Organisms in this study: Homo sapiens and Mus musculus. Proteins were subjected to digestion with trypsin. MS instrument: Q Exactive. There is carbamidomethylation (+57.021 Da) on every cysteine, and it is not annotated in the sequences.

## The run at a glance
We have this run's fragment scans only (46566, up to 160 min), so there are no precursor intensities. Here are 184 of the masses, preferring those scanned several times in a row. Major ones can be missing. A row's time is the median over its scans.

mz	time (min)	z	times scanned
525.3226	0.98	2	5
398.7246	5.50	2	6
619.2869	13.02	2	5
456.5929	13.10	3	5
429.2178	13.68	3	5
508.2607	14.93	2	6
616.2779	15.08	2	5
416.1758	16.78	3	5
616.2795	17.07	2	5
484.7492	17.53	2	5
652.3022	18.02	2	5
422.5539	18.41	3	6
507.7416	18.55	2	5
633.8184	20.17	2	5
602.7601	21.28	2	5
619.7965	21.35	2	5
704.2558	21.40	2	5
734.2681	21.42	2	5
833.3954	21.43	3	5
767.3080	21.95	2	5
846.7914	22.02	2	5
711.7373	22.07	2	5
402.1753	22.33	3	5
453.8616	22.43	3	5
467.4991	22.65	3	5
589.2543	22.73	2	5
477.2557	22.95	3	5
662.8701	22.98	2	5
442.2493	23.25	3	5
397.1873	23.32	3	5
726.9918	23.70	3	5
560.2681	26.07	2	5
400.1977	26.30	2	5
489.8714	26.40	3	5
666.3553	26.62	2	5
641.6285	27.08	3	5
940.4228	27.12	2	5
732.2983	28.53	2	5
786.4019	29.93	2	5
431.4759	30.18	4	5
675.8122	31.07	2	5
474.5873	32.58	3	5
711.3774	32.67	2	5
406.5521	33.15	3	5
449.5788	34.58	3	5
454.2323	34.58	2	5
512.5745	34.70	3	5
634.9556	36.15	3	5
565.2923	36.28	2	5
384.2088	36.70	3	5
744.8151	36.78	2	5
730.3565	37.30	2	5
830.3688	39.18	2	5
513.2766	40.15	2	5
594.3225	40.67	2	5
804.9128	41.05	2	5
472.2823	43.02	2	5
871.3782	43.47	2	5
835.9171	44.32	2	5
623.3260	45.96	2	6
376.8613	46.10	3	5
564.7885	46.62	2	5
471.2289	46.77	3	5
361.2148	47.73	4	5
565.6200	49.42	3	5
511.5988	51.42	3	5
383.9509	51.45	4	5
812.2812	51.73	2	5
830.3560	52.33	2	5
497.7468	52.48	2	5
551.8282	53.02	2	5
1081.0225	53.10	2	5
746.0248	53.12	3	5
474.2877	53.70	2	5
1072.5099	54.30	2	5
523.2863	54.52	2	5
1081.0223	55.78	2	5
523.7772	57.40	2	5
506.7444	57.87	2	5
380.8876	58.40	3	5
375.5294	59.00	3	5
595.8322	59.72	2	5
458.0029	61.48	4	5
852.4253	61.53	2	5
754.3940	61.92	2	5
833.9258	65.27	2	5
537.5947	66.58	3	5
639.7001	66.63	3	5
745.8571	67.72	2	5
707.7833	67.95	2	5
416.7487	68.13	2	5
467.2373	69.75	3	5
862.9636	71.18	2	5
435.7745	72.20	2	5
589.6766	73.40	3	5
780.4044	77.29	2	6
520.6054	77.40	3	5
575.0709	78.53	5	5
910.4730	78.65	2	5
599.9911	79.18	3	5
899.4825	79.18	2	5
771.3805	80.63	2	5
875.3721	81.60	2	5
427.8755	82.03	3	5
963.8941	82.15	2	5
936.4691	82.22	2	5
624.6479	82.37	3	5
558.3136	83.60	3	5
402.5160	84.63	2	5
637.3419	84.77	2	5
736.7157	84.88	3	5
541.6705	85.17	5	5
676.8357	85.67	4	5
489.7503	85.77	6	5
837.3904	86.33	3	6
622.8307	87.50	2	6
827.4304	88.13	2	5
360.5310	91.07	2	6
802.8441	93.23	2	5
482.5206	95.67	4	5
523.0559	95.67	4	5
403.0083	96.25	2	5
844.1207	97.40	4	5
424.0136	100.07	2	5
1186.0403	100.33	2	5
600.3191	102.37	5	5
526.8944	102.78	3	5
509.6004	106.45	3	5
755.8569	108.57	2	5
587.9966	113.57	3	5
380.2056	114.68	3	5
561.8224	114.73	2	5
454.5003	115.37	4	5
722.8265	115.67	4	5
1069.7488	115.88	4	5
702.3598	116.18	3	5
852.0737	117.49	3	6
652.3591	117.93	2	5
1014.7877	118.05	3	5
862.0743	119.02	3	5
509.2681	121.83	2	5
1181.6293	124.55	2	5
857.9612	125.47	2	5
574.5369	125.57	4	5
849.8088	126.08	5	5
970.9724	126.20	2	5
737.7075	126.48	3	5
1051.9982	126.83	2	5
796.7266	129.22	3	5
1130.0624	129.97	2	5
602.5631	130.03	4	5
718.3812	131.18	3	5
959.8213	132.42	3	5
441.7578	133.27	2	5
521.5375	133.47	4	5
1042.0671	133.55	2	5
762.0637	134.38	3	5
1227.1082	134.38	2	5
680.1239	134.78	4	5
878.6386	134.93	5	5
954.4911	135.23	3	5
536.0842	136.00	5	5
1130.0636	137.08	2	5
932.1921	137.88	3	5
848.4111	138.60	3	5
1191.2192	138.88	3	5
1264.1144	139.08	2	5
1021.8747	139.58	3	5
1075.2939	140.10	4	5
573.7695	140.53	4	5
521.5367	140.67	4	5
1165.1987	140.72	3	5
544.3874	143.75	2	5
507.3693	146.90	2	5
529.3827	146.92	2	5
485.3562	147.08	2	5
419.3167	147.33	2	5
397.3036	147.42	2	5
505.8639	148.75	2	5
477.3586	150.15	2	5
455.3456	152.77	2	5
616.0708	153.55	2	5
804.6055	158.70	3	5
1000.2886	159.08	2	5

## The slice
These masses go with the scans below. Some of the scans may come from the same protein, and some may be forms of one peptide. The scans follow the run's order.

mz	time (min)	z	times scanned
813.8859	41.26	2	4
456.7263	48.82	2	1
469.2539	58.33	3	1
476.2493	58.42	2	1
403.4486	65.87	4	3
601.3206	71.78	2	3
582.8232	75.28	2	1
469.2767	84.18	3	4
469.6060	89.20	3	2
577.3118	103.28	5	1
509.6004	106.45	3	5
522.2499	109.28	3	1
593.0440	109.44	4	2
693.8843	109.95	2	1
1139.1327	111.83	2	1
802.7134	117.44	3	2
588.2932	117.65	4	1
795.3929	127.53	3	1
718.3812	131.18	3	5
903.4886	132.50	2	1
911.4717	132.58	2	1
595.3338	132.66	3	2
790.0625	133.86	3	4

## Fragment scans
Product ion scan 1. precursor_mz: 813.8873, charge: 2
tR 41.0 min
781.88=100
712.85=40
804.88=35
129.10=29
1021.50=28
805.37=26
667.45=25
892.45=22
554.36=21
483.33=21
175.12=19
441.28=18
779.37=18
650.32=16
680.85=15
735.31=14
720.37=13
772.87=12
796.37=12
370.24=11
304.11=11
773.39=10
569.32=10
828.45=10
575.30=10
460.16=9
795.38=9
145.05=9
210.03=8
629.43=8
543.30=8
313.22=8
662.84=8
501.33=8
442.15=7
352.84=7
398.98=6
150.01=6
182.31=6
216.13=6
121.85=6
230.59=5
Ion assignments:
175.12  y1
304.11  b3
460.16  b5-H2O
543.30  y9-CH4SO^2+
575.30  y9^2+
650.32  y5
680.85  y12-CH4SO^2+
712.85  y12^2+
735.31  b7
779.37  y6
781.88  p-CH4SO^2+
804.88  p-H2O^2+
805.37  p-NH3^2+
828.45  y7-CH4SO
892.45  y7
1021.50  y8
Peptide: SDTSSKEIEEAM(+15.99)KR
P(correct): 0.99
Source protein: Serine/arginine-rich splicing factor 11 (SRSF11, Q05519, Homo sapiens)

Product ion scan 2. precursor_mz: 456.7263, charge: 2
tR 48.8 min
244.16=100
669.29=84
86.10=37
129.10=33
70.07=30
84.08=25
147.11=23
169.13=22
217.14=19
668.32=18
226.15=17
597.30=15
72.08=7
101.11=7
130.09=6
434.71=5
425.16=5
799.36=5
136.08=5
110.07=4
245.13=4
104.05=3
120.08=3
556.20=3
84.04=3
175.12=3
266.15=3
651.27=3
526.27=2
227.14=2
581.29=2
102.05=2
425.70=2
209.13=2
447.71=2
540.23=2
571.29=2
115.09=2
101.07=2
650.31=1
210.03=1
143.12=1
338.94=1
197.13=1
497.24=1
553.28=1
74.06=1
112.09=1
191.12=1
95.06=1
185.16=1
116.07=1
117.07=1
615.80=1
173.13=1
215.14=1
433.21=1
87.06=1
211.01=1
Ion assignments:
70.07  imm. P
72.08  imm. V
74.06  imm. T
84.08  imm. K-NH3
86.10  imm. L/I
101.11  imm. K
104.05  imm. M
129.10  y1-H2O
130.09  y1-NH3
147.11  y1
217.14  a2
226.15  y2-H2O
227.14  y2-NH3
244.16  y2
245.13  b2
425.16  int. STVD(+21.98)
433.21  b4
581.29  y5
650.31  y6-H2O
651.27  b6-H2O
668.32  y6
669.29  b6
799.36  y7
Peptide: LMSTVDPK with a sodium ion in place of a proton (+21.982 Da); the site is not settled
P(correct): 0.90
Source protein: Serine/arginine-rich splicing factor 11 (SRSF11, Q05519, Homo sapiens)

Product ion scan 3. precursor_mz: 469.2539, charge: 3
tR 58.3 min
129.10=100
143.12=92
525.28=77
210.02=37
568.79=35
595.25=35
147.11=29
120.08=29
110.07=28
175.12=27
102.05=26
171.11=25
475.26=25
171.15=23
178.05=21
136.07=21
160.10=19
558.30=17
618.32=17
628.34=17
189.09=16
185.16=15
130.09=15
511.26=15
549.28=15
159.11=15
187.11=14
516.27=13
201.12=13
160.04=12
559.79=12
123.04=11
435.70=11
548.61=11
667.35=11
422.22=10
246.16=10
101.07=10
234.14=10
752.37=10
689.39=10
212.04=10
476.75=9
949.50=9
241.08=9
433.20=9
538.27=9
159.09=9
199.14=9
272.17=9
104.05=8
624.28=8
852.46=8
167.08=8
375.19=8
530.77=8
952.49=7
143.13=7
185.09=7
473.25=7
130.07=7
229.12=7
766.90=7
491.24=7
Ion assignments:
129.10  y1-H2O
130.09  y1-NH3
143.12  a2
147.11  y1
171.11  b2
234.14  y2
422.22  y4
476.75  y9^2+
516.27  y10-H2O^2+
525.28  y10^2+
559.79  y11-H2O^2+
568.79  y11^2+
618.32  y12^2+
624.28  y6
752.37  y7
952.49  y9
Peptide: GLVSPSLKSDTSSK
P(correct): 0.99
Source protein: Serine/arginine-rich splicing factor 11 (SRSF11, Q05519, Homo sapiens)

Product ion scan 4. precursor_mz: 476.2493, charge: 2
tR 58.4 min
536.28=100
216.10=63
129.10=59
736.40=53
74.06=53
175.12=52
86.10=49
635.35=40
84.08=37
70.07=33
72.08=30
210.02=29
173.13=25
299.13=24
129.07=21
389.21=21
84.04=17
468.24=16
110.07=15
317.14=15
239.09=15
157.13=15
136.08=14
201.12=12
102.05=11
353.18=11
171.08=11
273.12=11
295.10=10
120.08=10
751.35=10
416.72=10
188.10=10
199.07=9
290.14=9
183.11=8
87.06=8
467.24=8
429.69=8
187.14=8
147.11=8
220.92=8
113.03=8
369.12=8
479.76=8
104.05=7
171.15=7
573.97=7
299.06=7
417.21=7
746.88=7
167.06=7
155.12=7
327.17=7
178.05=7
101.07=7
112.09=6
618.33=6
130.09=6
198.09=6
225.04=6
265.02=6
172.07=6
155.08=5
Ion assignments:
72.08  imm. V
74.06  a1
87.06  imm. N
112.09  imm. R-NH3
120.08  imm. F
173.13  int. TV-CO
175.12  y1
183.11  int. TV-H2O
188.10  a2
198.09  b2-H2O
199.07  b2-NH3
201.12  int. TV
216.10  b2
273.12  y2-NH3
290.14  y2
299.13  b3-H2O
317.14  b3
389.21  y3
416.72  y7-H2O^2+
417.21  y7-NH3^2+
467.24  p-H2O^2+
536.28  y4
618.33  y5-NH3
635.35  y5
736.40  y6
Peptide: TNTVFVDR
P(correct): 0.99
Source protein: Serine/arginine-rich splicing factor 11 (SRSF11, Q05519, Homo sapiens)

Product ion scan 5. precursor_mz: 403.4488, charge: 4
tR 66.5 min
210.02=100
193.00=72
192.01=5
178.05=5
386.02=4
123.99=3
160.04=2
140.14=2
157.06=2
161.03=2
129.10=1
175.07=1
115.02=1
Ion assignments:
175.07  a2
Peptide: SDTSSKEIEEAMKR
P(correct): 0.60
Source protein: Serine/arginine-rich splicing factor 11 (SRSF11, Q05519, Homo sapiens), if the peptide is right

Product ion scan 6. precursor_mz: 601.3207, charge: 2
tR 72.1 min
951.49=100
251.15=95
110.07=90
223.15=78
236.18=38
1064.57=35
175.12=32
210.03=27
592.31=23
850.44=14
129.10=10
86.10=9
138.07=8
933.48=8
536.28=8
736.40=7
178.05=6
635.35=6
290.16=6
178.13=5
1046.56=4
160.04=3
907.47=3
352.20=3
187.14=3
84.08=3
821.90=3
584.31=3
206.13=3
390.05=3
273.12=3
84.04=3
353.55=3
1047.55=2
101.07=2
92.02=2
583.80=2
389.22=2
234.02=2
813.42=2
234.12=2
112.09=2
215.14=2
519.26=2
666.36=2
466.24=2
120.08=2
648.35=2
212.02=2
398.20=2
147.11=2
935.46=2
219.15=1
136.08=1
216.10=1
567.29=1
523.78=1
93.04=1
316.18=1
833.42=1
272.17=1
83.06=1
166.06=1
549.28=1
Compared with scan 4, the neutral mass is about 250.14 Da heavier. Shared peaks include that scan's y1, y3, y4, y5 and y6. Shifted by that mass: that scan's b2 to 466.24 (b4 here), b3 to 567.29 (b5 here).
Ion assignments:
86.10  imm. L/I
110.07  imm. H
112.09  imm. R-NH3
120.08  imm. F
175.12  y1
187.14  int. LT-CO
215.14  int. LT
216.10  int. TN
223.15  a2
251.15  b2
273.12  y2-NH3
352.20  b3
389.22  y3
466.24  b4
519.26  y4-NH3
523.78  y9-H2O^2+
536.28  y4
549.28  b5-H2O
567.29  b5
592.31  p-H2O^2+
635.35  y5
648.35  b6-H2O
666.36  b6
736.40  y6
813.42  b7
833.42  y7-NH3
850.44  y7
933.48  y8-H2O
951.49  y8
1046.56  y9-H2O
1047.55  y9-NH3
1064.57  y9
Peptide: HLTNTVFVDR
P(correct): 0.99
Source protein: Serine/arginine-rich splicing factor 11 (SRSF11, Q05519, Homo sapiens)

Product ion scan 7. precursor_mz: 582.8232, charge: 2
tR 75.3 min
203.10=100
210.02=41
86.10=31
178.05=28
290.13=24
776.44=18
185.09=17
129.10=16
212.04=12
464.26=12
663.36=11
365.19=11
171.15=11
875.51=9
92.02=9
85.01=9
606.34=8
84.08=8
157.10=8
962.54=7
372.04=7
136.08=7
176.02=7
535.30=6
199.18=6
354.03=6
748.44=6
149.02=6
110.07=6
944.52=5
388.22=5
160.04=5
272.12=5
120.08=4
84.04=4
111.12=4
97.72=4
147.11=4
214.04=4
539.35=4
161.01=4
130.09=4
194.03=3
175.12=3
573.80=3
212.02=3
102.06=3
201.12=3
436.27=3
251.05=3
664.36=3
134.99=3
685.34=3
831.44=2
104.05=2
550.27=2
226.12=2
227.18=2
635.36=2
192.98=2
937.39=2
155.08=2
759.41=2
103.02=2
Ion assignments:
86.10  imm. L/I
110.07  imm. H
185.09  y2-H2O
203.10  y2
272.12  y3-H2O
290.13  y3
365.19  b3
436.27  a4
464.26  b4
535.30  b5
606.34  b6
635.36  a7
663.36  b7
748.44  a8
759.41  b8-NH3
776.44  b8
875.51  b9
962.54  b10
Peptide: LNHVAAGLVSPS
P(correct): 0.99
Source protein: Serine/arginine-rich splicing factor 11 (SRSF11, Q05519, Homo sapiens)

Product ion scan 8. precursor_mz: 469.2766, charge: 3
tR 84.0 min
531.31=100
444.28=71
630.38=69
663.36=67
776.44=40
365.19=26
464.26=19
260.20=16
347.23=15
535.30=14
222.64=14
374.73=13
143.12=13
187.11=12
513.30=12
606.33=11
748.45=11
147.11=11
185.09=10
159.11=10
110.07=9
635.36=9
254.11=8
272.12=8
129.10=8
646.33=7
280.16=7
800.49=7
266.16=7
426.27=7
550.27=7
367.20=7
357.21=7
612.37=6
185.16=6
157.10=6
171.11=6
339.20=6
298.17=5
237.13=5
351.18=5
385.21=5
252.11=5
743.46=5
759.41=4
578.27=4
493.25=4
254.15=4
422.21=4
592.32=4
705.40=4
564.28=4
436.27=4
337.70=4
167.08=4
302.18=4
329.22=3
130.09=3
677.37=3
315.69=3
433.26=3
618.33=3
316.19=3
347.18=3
Relative to scan 7, the neutral mass is about 241.18 Da heavier. Shared peaks include scan 7's b3, b4, b5, b6, b7 and b8. Moved by the same mass: that scan's y2 to 444.28 (y4 here), y3 to 531.31 (y5 here).
Ion assignments:
110.07  imm. H
129.10  y1-H2O
130.09  y1-NH3
143.12  int. VA-CO
147.11  y1
157.10  int. SP-CO
159.11  int. VS-CO
167.08  int. SP-H2O
171.11  int. VA
185.09  int. SP
187.11  int. VS
222.64  y4^2+
237.13  int. HV
252.11  int. NH
254.11  int. SPS-H2O
260.20  y2
266.16  y5^2+
272.12  int. SPS
280.16  int. PSL-H2O
298.17  int. PSL
315.69  y6^2+
329.22  y3-H2O
347.18  b3-H2O
347.23  y3
351.18  int. NHV
357.21  int. GLVS
365.19  b3
385.21  int. SPSL
422.21  int. NHVA
426.27  y4-H2O
436.27  y9^2+
444.28  y4
464.26  b4
513.30  y5-H2O
531.31  y5
535.30  b5
606.33  b6
612.37  y6-H2O
630.38  y6
635.36  a7
646.33  b7-NH3
663.36  b7
743.46  y7
748.45  a8
759.41  b8-NH3
776.44  b8
800.49  y8
Peptide: LNHVAAGLVSPSLK
P(correct): 0.99
Source protein: Serine/arginine-rich splicing factor 11 (SRSF11, Q05519, Homo sapiens)

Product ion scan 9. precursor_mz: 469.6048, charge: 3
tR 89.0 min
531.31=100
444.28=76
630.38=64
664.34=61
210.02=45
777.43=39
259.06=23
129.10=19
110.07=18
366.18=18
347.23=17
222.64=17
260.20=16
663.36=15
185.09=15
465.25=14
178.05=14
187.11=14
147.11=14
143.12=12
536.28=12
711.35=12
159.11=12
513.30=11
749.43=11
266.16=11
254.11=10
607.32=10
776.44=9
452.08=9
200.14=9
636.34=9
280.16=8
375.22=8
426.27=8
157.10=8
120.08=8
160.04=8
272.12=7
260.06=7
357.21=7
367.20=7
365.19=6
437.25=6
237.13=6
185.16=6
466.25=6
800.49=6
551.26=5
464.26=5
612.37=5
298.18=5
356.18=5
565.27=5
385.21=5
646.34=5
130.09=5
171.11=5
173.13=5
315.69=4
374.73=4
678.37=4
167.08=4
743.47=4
Relative to scan 8, this peptide measures about 0.98 Da heavier. Shared peaks include scan 8's y4, y4^2+, y5, y5^2+, y6, y6^2+, y7 and y8. Moved by the same mass: that scan's b3 to 366.18, b4 to 465.25, b5 to 536.28, b6 to 607.32, b7 to 664.34.
Ion assignments:
110.07  imm. H
129.10  y1-H2O
130.09  y1-NH3
143.12  int. VA-CO
147.11  y1
157.10  int. SP-CO
159.11  int. VS-CO
167.08  int. SP-H2O
171.11  int. VA
185.09  int. SP
187.11  int. VS
222.64  y4^2+
237.13  int. HV
254.11  int. SPS-H2O
260.20  y2
266.16  y5^2+
272.12  int. SPS
280.16  int. PSL-H2O
298.18  int. PSL
315.69  y6^2+
347.23  y3
357.21  int. GLVS
366.18  b3
385.21  int. SPSL
426.27  y4-H2O
437.25  a4
444.28  y4
465.25  b4
513.30  y5-H2O
531.31  y5
536.28  b5
607.32  b6
612.37  y6-H2O
630.38  y6
636.34  a7
664.34  b7
743.47  y7
749.43  a8
777.43  b8
800.49  y8
Peptide: LN(+0.98)HVAAGLVSPSLK
P(correct): 0.95
Source protein: Serine/arginine-rich splicing factor 11 (SRSF11, Q05519, Homo sapiens)

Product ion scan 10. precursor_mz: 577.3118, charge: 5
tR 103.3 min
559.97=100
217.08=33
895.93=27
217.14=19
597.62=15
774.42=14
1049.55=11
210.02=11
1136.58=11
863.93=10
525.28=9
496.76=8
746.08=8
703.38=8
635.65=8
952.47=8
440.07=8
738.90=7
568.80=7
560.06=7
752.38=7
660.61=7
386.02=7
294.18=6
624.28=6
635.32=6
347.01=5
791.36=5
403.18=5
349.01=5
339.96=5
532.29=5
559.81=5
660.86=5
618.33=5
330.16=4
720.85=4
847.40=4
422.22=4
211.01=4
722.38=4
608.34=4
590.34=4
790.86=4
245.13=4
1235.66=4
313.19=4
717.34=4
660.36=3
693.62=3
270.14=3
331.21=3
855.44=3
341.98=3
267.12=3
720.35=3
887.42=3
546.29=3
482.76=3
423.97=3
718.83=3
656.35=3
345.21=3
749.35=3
Relative to scan 3, the neutral mass is about 1476.78 Da heavier. Recurring here: scan 3's y4, y6, y7, y10^2+, y11^2+ and y12^2+.
Ion assignments:
217.14  a2
245.13  b2
313.19  int. AAGL
403.18  int. STVD
422.22  y4
525.28  y10^2+
568.80  y11^2+
590.34  int. PKLNH
618.33  y12^2+
624.28  y6
703.38  y14^2+
738.90  y15^2+
746.08  y22^3+
752.38  y7
774.42  y16^2+
855.44  b8-NH3
1049.55  y10
1136.58  y11
1235.66  y12
Peptide: LMSTVDPKLNHVAAGLVSPSLKSDTSSK
P(correct): 0.90
Source protein: Serine/arginine-rich splicing factor 11 (SRSF11, Q05519, Homo sapiens)

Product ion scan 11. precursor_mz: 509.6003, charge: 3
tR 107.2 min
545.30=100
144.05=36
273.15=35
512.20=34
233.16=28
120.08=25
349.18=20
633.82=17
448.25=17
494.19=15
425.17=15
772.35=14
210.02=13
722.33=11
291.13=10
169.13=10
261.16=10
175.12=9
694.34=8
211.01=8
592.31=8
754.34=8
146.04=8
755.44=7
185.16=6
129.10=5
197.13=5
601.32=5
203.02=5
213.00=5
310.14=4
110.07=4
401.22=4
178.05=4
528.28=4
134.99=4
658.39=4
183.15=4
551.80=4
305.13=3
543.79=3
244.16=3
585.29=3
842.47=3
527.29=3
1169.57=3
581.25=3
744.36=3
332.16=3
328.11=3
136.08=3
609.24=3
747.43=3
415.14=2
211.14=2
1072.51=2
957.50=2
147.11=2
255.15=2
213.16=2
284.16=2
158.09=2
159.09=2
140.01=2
Ion assignments:
120.08  imm. F
158.09  y1-NH3
169.13  int. PV-CO
175.12  y1
183.15  int. PL-CO
197.13  int. PV
211.14  int. PL
233.16  a2
261.16  b2
273.15  y5^2+
284.16  int. PVS
310.14  int. PPD
328.11  int. PDD
332.16  y3-NH3
349.18  y3
415.14  int. PDDS
425.17  int. PPDD
448.25  y4
512.20  int. PPDDS
527.29  y5-H2O
528.28  y5-NH3
545.30  y5
585.29  y11^2+
633.82  y12^2+
658.39  y6
744.36  a7
754.34  b7-H2O
755.44  y7
772.35  b7
842.47  y8
957.50  y9
1072.51  y10
1169.57  y11
Peptide: LFPPDDSPLPVSSR
P(correct): 0.99
Source protein: Serine/arginine-rich splicing factor 11 (SRSF11, Q05519, Homo sapiens)

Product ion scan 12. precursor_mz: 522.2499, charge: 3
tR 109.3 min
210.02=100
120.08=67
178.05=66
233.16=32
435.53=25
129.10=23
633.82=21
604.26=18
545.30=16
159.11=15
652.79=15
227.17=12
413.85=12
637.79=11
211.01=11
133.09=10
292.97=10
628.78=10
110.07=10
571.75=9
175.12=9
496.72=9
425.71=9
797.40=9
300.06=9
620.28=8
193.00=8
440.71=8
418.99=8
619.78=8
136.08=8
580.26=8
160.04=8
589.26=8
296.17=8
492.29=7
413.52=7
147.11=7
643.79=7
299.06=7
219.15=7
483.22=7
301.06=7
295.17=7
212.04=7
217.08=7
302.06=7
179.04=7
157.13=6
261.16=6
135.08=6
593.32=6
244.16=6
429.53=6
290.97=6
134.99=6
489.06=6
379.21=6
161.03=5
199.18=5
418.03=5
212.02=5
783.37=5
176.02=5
Ion assignments:
120.08  imm. F
175.12  y1
233.16  a2
261.16  b2
435.53  y12^3+
545.30  y5
604.26  y11^2+
643.79  y12-H2O^2+
652.79  y12^2+
Peptide: LFPPDDSPLPVSSR and a calcium ion in place of two protons (+37.947 Da), position not fixed by the fragments
P(correct): 0.40
Source protein: Serine/arginine-rich splicing factor 11 (SRSF11, Q05519, Homo sapiens), if the peptide is right

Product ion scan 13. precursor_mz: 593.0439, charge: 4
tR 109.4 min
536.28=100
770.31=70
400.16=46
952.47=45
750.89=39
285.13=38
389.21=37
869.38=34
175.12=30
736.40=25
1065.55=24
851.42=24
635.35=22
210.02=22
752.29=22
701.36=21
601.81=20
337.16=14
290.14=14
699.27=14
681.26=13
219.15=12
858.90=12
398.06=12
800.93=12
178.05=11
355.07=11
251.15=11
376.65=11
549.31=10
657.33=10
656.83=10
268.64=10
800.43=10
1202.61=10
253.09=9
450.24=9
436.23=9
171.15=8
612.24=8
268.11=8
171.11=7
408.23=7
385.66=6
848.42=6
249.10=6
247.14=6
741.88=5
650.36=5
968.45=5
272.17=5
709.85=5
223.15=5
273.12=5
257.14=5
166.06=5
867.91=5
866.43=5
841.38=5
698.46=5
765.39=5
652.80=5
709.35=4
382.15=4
Compared with scan 6, this peptide measures about 1167.52 Da heavier. The peaks in common include that scan's y1, y3, y4, y5 and y6.
Ion assignments:
171.11  int. AV
175.12  y1
219.15  int. VF-CO
223.15  int. HL-CO
247.14  int. VF
251.15  int. HL
253.09  int. HD
257.14  a2
268.64  y4^2+
273.12  y2-NH3
285.13  b2
290.14  y2
337.16  int. AQH
376.65  b7-H2O^2+
382.15  b3-H2O
385.66  b7^2+
389.21  y3
400.16  b3
436.23  int. VAQH
450.24  int. AQHL
536.28  y4
601.81  y10^2+
612.24  b5
635.35  y5
652.80  b12^2+
656.83  y11-H2O^2+
657.33  y18^3+
681.26  b6-H2O
699.27  b6
701.36  y12^2+
709.35  b13^2+
709.85  b13^2+ iso1
736.40  y6
741.88  y13-H2O^2+
750.89  y13^2+
752.29  b7-H2O
770.31  b7
800.43  y14^2+
800.93  y14^2+ iso1
841.38  a8
851.42  y7
858.90  b16-H2O^2+
867.91  b16^2+
869.38  b8
952.47  y8
968.45  b9
1065.55  y9
1202.61  y10
Peptide: FHDPDSAVVAQHLTN(+0.98)TVFVDR
P(correct): 0.99
Source protein: Serine/arginine-rich splicing factor 11 (SRSF11, Q05519, Homo sapiens)

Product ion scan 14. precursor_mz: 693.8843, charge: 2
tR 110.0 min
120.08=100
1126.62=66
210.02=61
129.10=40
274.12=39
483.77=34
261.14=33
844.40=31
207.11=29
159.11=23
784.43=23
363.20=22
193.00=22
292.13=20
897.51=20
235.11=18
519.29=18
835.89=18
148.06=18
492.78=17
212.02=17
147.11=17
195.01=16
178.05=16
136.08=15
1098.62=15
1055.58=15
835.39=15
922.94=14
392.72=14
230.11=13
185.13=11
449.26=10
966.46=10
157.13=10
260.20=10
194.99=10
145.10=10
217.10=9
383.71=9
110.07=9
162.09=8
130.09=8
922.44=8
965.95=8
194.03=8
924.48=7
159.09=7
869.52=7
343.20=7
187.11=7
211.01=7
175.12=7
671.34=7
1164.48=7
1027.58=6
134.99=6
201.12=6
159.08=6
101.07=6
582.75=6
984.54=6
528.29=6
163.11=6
Ion assignments:
101.07  imm. Q
148.06  y1
230.11  int. SAA
261.14  y2
343.20  int. ISAA
383.71  b7-H2O^2+
392.72  b7^2+
449.26  b8^2+
483.77  b9-H2O^2+
492.78  b9^2+
519.29  b10-H2O^2+
528.29  b10^2+
671.34  b6
784.43  b7
869.52  a8
897.51  b8
984.54  b9
1055.58  b10
1098.62  a11
1126.62  b11
Peptide: VREAQSLISAAIE
P(correct): 0.99
Source protein: Serine/arginine-rich splicing factor 11 (SRSF11, Q05519, Homo sapiens)

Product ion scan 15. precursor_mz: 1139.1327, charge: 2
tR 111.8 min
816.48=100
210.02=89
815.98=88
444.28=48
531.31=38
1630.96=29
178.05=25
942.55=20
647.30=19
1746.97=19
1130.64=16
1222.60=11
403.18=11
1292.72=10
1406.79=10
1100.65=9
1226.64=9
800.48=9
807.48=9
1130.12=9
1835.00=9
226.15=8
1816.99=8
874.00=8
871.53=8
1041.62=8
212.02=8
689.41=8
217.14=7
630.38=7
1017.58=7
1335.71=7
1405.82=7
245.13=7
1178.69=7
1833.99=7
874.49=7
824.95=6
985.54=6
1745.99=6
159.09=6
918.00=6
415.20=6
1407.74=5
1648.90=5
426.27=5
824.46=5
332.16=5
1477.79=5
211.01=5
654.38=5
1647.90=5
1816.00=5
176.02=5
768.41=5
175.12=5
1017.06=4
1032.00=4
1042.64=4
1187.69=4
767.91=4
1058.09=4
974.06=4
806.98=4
Relative to scan 10, this peptide measures about 605.27 Da lighter. Shared peaks include scan 10's b2. Shifted by that mass: that scan's y10 to 444.28 (y4 here), y11 to 531.31 (y5 here), y12 to 630.38 (y6 here).
Ion assignments:
217.14  a2
226.15  int. PK
245.13  b2
332.16  b3
415.20  b4-H2O
426.27  y4-H2O
444.28  y4
531.31  y5
630.38  y6
647.30  b6
689.41  int. PKLNHV
767.91  b15^2+
768.41  b15^2+ iso1
800.48  y8
806.98  y16-H2O^2+
807.48  y16-NH3^2+
815.98  y16^2+
816.48  y16^2+ iso1
824.46  b16^2+
871.53  y9
874.00  b17^2+
942.55  y10
985.54  b9
1017.06  y20^2+
1041.62  y11
1130.12  p-H2O^2+
1130.64  p-NH3^2+
1178.69  y12
1292.72  y13
1335.71  b12
1405.82  y14
1477.79  b14
1630.96  y16
1647.90  b16
1648.90  b16 iso1
1745.99  y17
1746.97  b17
1816.00  b18-H2O
1816.99  b18-NH3
1833.99  b18
1835.00  b18 iso1
Peptide: LMSTVDPKLNHVAAGLVSPSLK
P(correct): 0.99
Source protein: Serine/arginine-rich splicing factor 11 (SRSF11, Q05519, Homo sapiens)

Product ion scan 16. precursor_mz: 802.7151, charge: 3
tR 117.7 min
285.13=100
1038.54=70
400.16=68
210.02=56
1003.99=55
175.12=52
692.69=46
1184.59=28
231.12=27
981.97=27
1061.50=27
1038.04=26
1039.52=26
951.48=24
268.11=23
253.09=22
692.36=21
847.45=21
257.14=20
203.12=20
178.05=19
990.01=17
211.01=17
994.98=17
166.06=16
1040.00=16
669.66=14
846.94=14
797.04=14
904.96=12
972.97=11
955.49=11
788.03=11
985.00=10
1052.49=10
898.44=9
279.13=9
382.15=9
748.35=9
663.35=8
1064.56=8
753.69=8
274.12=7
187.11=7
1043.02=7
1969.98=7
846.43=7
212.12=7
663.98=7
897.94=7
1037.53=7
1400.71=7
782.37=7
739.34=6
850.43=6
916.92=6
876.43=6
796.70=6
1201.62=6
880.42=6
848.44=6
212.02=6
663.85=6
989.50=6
Ion assignments: nothing assigned
Peptide: none found

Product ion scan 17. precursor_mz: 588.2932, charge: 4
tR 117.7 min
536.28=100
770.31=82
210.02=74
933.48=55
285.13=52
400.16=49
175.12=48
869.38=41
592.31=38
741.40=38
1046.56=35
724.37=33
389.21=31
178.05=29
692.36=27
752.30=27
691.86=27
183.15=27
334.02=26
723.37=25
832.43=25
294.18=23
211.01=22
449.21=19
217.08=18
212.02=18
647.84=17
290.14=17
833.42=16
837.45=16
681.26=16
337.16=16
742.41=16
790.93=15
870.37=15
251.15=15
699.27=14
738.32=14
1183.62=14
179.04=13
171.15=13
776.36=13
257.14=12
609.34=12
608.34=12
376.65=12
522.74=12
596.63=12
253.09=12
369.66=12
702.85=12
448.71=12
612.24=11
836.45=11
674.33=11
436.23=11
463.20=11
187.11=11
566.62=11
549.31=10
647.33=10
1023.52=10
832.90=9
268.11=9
Against scan 13, the neutral mass is about 19.00 Da lighter. Shared peaks include that scan's b5, b6, b7, b8, y1, y2, y3 and y4. Shifted by that mass, divided by the ion's charge: scan 13's y7 to 832.43, y8 to 933.48, y9 to 1046.56, y10 to 1183.62, y10^2+ to 592.31.
Ion assignments:
175.12  y1
251.15  int. HL
253.09  int. HD
257.14  a2
285.13  b2
290.14  y2
337.16  int. AQH
376.65  b7-H2O^2+
389.21  y3
400.16  b3
436.23  int. VAQH
536.28  y4
592.31  y10^2+
612.24  b5
647.33  y11-H2O^2+
647.84  y11-NH3^2+
681.26  b6-H2O
691.86  y12^2+
692.36  y12^2+ iso1
699.27  b6
741.40  y13^2+
752.30  b7-H2O
770.31  b7
790.93  y14^2+
832.43  y7
869.38  b8
933.48  y8
1046.56  y9
1183.62  y10
Peptide: FHDPDSAVVAQHLTNT(-18.01)VFVDR
P(correct): 0.55
Not ruled out: FHDPDSAVVAQHLT(-18.01)NTVFVDR [0.35]
Source protein: Serine/arginine-rich splicing factor 11 (SRSF11, Q05519, Homo sapiens)

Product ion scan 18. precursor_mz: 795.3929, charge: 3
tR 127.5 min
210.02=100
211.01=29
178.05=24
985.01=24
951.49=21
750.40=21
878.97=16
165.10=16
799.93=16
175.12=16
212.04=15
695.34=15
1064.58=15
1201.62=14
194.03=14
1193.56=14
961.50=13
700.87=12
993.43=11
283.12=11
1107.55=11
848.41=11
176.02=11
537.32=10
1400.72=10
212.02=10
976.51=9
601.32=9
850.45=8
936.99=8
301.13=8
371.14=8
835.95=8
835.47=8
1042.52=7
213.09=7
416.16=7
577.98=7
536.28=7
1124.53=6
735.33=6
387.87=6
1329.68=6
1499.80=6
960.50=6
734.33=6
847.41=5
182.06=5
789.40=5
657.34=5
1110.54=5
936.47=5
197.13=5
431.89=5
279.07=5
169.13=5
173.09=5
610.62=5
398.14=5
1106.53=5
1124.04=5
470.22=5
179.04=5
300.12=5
Relative to scan 6, this peptide measures about 1182.53 Da heavier. The peaks in common include scan 6's y1, y4, y8 and y9.
Ion assignments:
175.12  y1
283.12  b2-H2O
300.12  int. PDS
301.13  b2
398.14  b3-H2O
416.16  b3
470.22  int. PDSAV
536.28  y4
601.32  y10^2+
695.34  y19^3+
700.87  y12^2+
750.40  y13^2+
799.93  y14^2+
878.97  y16^2+
936.47  y17^2+
951.49  y8
985.01  y18^2+
1042.52  y19^2+
1064.58  y9
1110.54  y20-NH3^2+
1201.62  y10
1329.68  y11
1400.72  y12
1499.80  y13
Peptide: FH(+15.99)DPDSAVVAQHLTNTVFVDR
P(correct): 0.75
Source protein: Serine/arginine-rich splicing factor 11 (SRSF11, Q05519, Homo sapiens), if the peptide is right

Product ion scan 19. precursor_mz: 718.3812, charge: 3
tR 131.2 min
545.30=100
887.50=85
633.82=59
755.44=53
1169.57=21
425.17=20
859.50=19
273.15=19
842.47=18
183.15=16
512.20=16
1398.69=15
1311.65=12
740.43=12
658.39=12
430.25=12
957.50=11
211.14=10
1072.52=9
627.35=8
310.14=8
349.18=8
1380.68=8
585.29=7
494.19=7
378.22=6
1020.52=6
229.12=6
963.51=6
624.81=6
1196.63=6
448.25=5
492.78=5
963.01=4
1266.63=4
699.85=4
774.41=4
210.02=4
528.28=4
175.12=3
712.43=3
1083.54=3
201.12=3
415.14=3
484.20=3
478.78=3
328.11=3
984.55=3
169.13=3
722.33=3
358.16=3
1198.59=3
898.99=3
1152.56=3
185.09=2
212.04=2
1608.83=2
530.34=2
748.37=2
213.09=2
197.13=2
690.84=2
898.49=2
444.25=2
Relative to scan 11, the neutral mass is about 626.34 Da heavier. The peaks in common include scan 11's y6, y7, y8, y9, y10, y11, y11^2+ and y12^2+. Shifted by that mass: that scan's b2 to 887.50 (b7 here), b7 to 1398.69 (b12 here).
Ion assignments:
169.13  int. PV-CO
175.12  y1
183.15  int. PL-CO
185.09  int. SP
197.13  int. PV
201.12  a2
211.14  int. PL
213.09  int. PD
229.12  b2
273.15  y5^2+
310.14  int. PPD
328.11  int. PDD
349.18  y3
358.16  b3
378.22  y7^2+
415.14  int. PDDS
425.17  int. PPDD
444.25  b7^2+
448.25  y4
492.78  b8^2+
512.20  int. PPDDS
528.28  y5-NH3
530.34  int. LRLF
545.30  y5
585.29  y11^2+
624.81  y12-H2O^2+
627.35  b5
633.82  y12^2+
658.39  y6
690.84  b12-H2O^2+
699.85  b12^2+
712.43  a6
740.43  b6
748.37  b13^2+
755.44  y7
842.47  y8
859.50  a7
887.50  b7
898.49  y16^2+
898.99  y16^2+ iso1
957.50  y9
963.01  y17^2+
963.51  y17^2+ iso1
984.55  b8
1020.52  y18^2+
1072.52  y10
1169.57  y11
1196.63  b10
1266.63  y12
1311.65  b11
1380.68  b12-H2O
1398.69  b12
1608.83  b14
Peptide: IDELRLFPPDDSPLPVSSR
P(correct): 0.99
Source protein: Serine/arginine-rich splicing factor 11 (SRSF11, Q05519, Homo sapiens)

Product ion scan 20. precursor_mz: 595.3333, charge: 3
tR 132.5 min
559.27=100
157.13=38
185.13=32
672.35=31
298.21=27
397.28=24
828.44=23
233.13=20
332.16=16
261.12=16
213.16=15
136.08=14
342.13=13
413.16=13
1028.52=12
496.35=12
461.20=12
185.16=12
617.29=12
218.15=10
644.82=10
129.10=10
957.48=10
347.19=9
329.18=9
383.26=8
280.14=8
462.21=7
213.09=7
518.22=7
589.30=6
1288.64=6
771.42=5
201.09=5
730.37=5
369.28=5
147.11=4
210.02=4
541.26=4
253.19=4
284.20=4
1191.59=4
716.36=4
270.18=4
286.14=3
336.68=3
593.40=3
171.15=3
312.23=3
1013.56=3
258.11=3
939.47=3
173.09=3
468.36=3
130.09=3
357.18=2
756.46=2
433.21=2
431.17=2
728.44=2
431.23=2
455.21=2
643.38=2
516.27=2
Ion assignments:
129.10  y1-H2O
130.09  y1-NH3
136.08  imm. Y
147.11  y1
157.13  a2
173.09  int. AE-CO
185.13  b2
185.16  int. IV-CO
201.09  int. AE
213.09  int. PD
213.16  int. IV
218.15  y2
233.13  int. PY-CO
258.11  int. AEG
261.12  int. PY
270.18  int. GVI
280.14  y5^2+
286.14  int. EGV
298.21  b3
312.23  int. IVV
329.18  y3-H2O
332.16  int. PYA
336.68  y6^2+
342.13  int. PDE
347.19  y3
357.18  int. AEGV
369.28  a4
397.28  b4
413.16  int. PDEA
431.23  int. VPYA
455.21  int. IPDE
461.20  int. PYAE
462.21  y4
468.36  a5
496.35  b5
518.22  int. PYAEG
541.26  y5-H2O
559.27  y5
593.40  b6
617.29  int. PYAEGV
644.82  y12^2+
672.35  y6
756.46  b7
771.42  y7
828.44  y8
939.47  y9-H2O
957.48  y9
1013.56  b10
1028.52  y10
1191.59  y11
1288.64  y12
Peptide: ALIVVPYAEGVIPDEAK
P(correct): 0.99
Source protein: Serine/arginine-rich splicing factor 11 (SRSF11, Q05519, Homo sapiens)

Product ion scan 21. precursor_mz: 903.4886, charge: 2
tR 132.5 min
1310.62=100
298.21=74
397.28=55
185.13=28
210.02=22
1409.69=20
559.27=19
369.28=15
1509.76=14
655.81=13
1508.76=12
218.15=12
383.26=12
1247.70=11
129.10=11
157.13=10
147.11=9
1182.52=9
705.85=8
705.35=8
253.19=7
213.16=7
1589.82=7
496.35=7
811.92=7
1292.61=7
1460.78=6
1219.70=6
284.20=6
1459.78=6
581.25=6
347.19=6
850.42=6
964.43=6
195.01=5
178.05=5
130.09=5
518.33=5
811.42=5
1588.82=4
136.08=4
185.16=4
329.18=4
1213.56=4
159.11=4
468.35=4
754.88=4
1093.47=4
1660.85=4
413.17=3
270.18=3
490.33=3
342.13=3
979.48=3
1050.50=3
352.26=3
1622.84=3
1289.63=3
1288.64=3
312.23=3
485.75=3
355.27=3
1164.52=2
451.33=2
Relative to scan 20, this peptide measures about 21.98 Da heavier. The peaks in common include that scan's b2, b3, b4, b5, y1, y2, y3 and y5. Shifted by that mass, divided by the ion's charge: scan 20's y10 to 1050.50, y11 to 1213.56, y12 to 1310.62, y12^2+ to 655.81.
Ion assignments:
129.10  y1-H2O
130.09  y1-NH3
136.08  imm. Y
147.11  y1
157.13  a2
185.13  b2
185.16  int. IV-CO
213.16  int. IV
218.15  y2
270.18  int. GVI
298.21  b3
312.23  int. IVV
329.18  y3-H2O
342.13  int. PDE
347.19  y3
369.28  a4
397.28  b4
413.17  int. PDEA
468.35  a5
496.35  b5
559.27  y5
655.81  y12^2+
705.35  y13^2+
705.85  y13^2+ iso1
754.88  y14^2+
811.42  y15^2+
811.92  y15^2+ iso1
1050.50  y10
1213.56  y11
1219.70  a12
1247.70  b12
1292.61  y12-H2O
1310.62  y12
1409.69  y13
1459.78  b14
1460.78  b14 iso1
1508.76  y14
1509.76  y14 iso1
1588.82  b15
1589.82  b15 iso1
Peptide: ALIVVPYAEGVIPDEAK, carrying a sodium ion in place of a proton (+21.982 Da) at an undetermined site
P(correct): 0.90
Source protein: Serine/arginine-rich splicing factor 11 (SRSF11, Q05519, Homo sapiens)

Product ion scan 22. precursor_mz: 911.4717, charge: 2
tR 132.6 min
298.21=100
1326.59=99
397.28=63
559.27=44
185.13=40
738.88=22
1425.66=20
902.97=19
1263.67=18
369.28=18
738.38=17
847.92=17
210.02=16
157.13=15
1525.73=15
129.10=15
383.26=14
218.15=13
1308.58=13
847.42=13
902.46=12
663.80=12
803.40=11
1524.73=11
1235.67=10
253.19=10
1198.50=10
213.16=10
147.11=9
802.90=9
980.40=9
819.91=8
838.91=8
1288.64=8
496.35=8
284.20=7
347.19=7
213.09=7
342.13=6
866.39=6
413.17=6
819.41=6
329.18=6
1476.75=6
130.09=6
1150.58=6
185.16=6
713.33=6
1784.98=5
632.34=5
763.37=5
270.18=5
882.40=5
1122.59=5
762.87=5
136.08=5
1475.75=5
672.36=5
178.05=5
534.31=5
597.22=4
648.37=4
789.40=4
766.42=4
Compared with scan 20, the neutral mass is about 37.95 Da heavier. Shared peaks include that scan's b3, b4, b5, y1, y2, y3, y5 and y6. Shifted by that mass, divided by the ion's charge: scan 20's y12 to 1326.59, y12^2+ to 663.80.
Ion assignments:
129.10  y1-H2O
130.09  y1-NH3
136.08  imm. Y
147.11  y1
157.13  a2
185.13  b2
185.16  int. IV-CO
213.09  int. PD
213.16  int. IV
218.15  y2
270.18  int. GVI
298.21  b3
329.18  y3-H2O
342.13  int. PDE
347.19  y3
369.28  a4
397.28  b4
413.17  int. PDEA
496.35  b5
559.27  y5
663.80  y12^2+
672.36  y6
713.33  y13^2+
762.87  y14^2+
763.37  y14^2+ iso1
819.41  y15^2+
819.91  y15^2+ iso1
902.46  p-H2O^2+
902.97  p-H2O^2+ iso1
1122.59  a11
1150.58  b11
1235.67  a12
1263.67  b12
1308.58  y12-H2O
1326.59  y12
1425.66  y13
1475.75  b14
1476.75  b14 iso1
1524.73  y14
1525.73  y14 iso1
Peptide: ALIVVPYAEGVIPDEAK with a calcium ion in place of two protons (+37.947 Da); the site is not settled
P(correct): 0.90
Source protein: Serine/arginine-rich splicing factor 11 (SRSF11, Q05519, Homo sapiens)

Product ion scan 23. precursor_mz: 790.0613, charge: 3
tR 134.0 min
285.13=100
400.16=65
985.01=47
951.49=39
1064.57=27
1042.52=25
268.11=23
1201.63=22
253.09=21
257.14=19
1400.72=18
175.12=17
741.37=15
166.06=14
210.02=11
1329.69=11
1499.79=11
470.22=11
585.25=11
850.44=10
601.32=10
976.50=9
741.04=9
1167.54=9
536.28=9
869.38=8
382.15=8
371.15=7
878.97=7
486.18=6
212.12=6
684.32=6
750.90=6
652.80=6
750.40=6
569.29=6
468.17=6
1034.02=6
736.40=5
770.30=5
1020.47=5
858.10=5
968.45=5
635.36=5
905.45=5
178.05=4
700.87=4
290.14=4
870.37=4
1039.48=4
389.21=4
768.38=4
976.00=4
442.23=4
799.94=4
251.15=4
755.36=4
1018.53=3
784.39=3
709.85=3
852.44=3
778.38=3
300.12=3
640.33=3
Relative to scan 13, the neutral mass is about 0.98 Da lighter. Shared peaks include that scan's b9, b12^2+, y1, y2, y3, y4, y5 and y6. Moved by the same mass, divided by the ion's charge: that scan's y7 to 850.44, y8 to 951.49, y9 to 1064.57, y10 to 1201.63, y10^2+ to 601.32.
Ion assignments:
175.12  y1
251.15  int. HL
253.09  int. HD
257.14  a2
285.13  b2
290.14  y2
300.12  int. PDS
371.15  int. PDSA
382.15  b3-H2O
389.21  y3
400.16  b3
470.22  int. PDSAV
536.28  y4
569.29  int. PDSAVV
601.32  y10^2+
635.36  y5
652.80  b12^2+
700.87  y12^2+
736.40  y6
741.04  y20^3+
741.37  y20^3+ iso1
750.40  y13^2+
750.90  y13^2+ iso1
770.30  b7
784.39  p-NH3^3+
799.94  y14^2+
850.44  y7
869.38  b8
878.97  y16^2+
951.49  y8
968.45  b9
976.00  y18-H2O^2+
976.50  y18-NH3^2+
985.01  y18^2+
1034.02  y19-NH3^2+
1039.48  b10
1042.52  y19^2+
1064.57  y9
1167.54  b11
1201.63  y10
1329.69  y11
1400.72  y12
1499.79  y13
Peptide: FHDPDSAVVAQHLTNTVFVDR
P(correct): 0.99
Source protein: Serine/arginine-rich splicing factor 11 (SRSF11, Q05519, Homo sapiens)

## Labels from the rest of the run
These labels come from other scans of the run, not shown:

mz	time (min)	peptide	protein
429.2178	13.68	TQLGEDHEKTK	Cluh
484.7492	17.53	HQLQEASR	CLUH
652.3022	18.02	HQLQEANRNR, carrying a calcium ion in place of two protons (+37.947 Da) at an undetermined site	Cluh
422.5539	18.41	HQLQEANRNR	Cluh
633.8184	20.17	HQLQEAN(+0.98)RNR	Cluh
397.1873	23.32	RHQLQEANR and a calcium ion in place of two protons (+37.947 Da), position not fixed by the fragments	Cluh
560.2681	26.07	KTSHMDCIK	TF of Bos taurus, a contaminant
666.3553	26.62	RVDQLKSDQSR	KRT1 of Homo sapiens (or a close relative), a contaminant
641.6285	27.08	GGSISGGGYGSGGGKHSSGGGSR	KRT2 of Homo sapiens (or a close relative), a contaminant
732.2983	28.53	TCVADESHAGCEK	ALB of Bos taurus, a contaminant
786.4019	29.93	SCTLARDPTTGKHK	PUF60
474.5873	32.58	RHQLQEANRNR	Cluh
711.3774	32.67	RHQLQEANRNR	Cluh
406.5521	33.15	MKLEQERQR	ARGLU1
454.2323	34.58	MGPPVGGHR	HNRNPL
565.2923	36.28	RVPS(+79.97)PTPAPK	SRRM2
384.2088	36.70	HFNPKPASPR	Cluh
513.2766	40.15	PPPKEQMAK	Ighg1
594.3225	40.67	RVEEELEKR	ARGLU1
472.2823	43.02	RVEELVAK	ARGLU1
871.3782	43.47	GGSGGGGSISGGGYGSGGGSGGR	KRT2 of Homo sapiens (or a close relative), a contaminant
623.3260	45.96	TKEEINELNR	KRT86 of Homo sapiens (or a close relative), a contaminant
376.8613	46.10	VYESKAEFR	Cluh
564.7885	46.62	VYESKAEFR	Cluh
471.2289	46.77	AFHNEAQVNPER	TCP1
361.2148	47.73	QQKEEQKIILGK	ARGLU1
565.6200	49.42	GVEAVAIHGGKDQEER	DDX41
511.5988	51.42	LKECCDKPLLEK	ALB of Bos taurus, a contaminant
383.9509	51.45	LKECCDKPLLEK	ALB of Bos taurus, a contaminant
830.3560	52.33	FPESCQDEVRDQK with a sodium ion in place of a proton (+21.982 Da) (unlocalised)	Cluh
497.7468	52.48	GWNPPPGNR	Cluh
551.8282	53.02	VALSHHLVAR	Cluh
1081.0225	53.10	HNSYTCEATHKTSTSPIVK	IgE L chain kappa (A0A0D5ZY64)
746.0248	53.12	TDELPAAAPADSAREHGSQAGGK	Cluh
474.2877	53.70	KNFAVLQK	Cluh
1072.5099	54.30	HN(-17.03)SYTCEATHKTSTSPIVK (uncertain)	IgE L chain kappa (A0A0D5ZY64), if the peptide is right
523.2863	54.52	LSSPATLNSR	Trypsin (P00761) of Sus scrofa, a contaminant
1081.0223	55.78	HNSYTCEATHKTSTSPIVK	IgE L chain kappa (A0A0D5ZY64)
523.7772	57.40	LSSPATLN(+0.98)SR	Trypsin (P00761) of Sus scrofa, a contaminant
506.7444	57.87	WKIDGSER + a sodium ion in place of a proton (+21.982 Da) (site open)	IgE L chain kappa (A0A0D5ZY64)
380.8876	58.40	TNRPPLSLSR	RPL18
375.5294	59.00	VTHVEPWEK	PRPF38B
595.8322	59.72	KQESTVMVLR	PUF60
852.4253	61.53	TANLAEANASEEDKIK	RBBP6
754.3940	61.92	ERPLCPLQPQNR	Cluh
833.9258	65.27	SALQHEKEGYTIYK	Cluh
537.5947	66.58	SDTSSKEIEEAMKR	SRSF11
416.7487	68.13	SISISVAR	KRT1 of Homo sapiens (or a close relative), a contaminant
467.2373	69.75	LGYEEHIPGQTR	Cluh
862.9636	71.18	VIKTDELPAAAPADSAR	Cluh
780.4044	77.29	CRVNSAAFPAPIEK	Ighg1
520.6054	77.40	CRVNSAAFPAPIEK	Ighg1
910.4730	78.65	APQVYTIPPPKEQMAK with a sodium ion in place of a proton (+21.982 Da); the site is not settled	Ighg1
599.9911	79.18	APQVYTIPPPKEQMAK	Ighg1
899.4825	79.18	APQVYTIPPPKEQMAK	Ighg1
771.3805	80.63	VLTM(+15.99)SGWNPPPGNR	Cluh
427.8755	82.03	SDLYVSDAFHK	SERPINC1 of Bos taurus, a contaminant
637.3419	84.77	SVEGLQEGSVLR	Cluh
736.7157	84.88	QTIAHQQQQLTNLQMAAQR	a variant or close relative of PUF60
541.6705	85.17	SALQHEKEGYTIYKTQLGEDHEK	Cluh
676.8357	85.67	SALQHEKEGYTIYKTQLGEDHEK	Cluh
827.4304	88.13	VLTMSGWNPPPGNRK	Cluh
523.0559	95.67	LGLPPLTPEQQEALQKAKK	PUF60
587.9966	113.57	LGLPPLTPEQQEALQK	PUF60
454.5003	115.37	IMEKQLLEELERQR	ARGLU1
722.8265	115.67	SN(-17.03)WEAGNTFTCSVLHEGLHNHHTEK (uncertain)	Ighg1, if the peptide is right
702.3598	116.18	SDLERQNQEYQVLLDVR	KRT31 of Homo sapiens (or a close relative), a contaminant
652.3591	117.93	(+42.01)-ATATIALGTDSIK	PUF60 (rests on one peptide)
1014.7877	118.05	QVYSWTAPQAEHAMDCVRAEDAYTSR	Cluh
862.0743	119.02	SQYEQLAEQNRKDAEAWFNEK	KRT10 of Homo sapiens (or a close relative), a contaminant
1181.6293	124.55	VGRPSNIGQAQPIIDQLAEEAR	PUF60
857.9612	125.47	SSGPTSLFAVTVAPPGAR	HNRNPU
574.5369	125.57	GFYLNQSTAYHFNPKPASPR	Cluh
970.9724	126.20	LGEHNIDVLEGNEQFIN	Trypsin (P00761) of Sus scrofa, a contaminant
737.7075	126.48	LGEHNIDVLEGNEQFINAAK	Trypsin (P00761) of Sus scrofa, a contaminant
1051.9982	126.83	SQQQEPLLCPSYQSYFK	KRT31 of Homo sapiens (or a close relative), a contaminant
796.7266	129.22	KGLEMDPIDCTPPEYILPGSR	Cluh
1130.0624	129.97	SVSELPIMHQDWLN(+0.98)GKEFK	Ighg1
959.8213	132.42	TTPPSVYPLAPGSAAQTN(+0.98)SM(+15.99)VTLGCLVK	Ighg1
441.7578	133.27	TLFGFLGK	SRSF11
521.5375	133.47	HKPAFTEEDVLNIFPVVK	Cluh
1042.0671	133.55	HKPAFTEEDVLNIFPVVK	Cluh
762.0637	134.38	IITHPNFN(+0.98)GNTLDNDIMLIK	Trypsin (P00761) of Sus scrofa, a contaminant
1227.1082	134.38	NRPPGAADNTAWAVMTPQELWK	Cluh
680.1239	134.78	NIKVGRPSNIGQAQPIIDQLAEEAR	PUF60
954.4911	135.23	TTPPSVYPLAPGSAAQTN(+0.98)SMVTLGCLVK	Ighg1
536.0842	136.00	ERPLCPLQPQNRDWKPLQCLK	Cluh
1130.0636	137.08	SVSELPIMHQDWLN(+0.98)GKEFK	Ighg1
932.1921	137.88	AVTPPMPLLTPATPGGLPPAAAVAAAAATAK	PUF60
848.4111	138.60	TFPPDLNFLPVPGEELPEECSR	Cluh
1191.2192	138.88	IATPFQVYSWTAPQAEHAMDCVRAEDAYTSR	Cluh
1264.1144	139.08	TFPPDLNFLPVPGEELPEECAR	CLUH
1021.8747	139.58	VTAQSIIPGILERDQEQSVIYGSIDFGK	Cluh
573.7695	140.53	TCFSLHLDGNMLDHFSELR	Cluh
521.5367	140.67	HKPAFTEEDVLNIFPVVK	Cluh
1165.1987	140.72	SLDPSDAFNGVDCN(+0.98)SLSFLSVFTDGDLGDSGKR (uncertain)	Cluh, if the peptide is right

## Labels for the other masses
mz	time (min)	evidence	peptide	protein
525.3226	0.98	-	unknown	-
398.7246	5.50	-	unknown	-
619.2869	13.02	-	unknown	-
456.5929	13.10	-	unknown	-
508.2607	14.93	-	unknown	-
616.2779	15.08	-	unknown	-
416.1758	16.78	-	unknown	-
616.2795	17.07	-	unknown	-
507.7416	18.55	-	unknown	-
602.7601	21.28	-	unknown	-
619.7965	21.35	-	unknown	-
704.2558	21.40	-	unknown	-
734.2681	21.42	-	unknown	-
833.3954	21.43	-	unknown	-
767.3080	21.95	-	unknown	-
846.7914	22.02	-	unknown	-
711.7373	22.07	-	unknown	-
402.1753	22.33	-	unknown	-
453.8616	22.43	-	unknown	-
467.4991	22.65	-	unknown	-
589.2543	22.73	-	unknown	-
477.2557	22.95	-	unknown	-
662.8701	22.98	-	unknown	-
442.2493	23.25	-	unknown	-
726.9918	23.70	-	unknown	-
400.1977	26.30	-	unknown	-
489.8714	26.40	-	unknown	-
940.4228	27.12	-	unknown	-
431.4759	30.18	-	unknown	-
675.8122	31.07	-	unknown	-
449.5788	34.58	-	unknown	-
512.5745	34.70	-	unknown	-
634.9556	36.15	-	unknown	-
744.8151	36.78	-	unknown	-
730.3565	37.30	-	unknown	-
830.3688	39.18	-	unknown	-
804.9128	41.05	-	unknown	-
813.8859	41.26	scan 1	SDTSSKEIEEAM(+15.99)KR	SRSF11
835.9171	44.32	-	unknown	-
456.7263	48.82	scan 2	LMSTVDPK with a sodium ion in place of a proton (+21.982 Da); the site is not settled	SRSF11
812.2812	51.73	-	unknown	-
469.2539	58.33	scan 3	GLVSPSLKSDTSSK	SRSF11
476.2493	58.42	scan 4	TNTVFVDR	SRSF11
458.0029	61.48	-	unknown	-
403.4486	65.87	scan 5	SDTSSKEIEEAMKR (uncertain)	SRSF11, if the peptide is right
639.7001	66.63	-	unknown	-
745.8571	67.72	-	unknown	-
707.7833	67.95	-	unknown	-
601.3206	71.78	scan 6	HLTNTVFVDR	SRSF11
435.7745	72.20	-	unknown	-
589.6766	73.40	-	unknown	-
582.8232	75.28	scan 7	LNHVAAGLVSPS	SRSF11
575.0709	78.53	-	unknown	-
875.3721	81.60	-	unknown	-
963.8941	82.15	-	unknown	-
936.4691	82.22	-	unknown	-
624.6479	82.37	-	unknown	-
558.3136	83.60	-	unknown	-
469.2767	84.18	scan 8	LNHVAAGLVSPSLK	SRSF11
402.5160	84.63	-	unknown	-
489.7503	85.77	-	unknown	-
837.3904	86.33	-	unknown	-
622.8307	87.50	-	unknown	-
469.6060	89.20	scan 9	LN(+0.98)HVAAGLVSPSLK	SRSF11
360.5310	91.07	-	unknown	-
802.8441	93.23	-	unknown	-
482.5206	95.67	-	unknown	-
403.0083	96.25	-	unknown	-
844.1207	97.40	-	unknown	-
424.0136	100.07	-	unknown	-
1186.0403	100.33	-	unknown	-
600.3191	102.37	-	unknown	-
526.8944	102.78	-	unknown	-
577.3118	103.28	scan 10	LMSTVDPKLNHVAAGLVSPSLKSDTSSK	SRSF11
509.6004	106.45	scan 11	LFPPDDSPLPVSSR	SRSF11
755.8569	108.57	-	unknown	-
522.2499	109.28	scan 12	LFPPDDSPLPVSSR and a calcium ion in place of two protons (+37.947 Da), position not fixed by the fragments (only a guess)	SRSF11, if the peptide is right
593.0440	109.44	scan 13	FHDPDSAVVAQHLTN(+0.98)TVFVDR	SRSF11
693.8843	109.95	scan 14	VREAQSLISAAIE	SRSF11
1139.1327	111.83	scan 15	LMSTVDPKLNHVAAGLVSPSLK	SRSF11
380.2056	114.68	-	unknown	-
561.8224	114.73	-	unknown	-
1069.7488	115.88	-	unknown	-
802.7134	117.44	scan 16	unknown	-
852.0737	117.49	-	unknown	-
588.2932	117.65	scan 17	FHDPDSAVVAQHLTNT(-18.01)VFVDR (site uncertain)	SRSF11
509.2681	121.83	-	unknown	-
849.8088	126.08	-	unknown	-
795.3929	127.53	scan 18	FH(+15.99)DPDSAVVAQHLTNTVFVDR (uncertain)	SRSF11, if the peptide is right
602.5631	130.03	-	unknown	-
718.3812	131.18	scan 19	IDELRLFPPDDSPLPVSSR	SRSF11
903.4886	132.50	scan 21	ALIVVPYAEGVIPDEAK and a sodium ion in place of a proton (+21.982 Da), position not fixed by the fragments	SRSF11
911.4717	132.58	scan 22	ALIVVPYAEGVIPDEAK, carrying a calcium ion in place of two protons (+37.947 Da) at an undetermined site	SRSF11
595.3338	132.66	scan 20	ALIVVPYAEGVIPDEAK	SRSF11
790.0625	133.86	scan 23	FHDPDSAVVAQHLTNTVFVDR	SRSF11
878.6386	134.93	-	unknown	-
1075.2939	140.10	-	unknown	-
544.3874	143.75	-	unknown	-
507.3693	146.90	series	probably an ethoxylated polymer, one of a series 44.026 Da apart in neutral mass	-
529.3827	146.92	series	probably an ethoxylated polymer, one of a series 44.026 Da apart in neutral mass	-
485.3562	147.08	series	probably an ethoxylated polymer, one of a series 44.026 Da apart in neutral mass	-
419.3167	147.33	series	probably an ethoxylated polymer, one of a series 44.026 Da apart in neutral mass	-
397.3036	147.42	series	probably an ethoxylated polymer, one of a series 44.026 Da apart in neutral mass	-
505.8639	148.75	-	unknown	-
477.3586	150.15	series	probably an ethoxylated polymer, one of a series 44.026 Da apart in neutral mass	-
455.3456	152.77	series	probably an ethoxylated polymer, one of a series 44.026 Da apart in neutral mass	-
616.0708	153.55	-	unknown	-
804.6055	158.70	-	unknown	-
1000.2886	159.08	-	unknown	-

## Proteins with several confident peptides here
- Scans 1, 2, 3, 4, 6, 7, 8, 9, 10, 11, 13, 14, 15, 17, 19, 20, 21, 22 and 23: 14 peptides of Serine/arginine-rich splicing factor 11 (SRSF11, Q05519, Homo sapiens). These scans cover residues 59-77, 83-120 and 190-238 of its 484 residues. Scans 5, 12 and 18 may belong here too.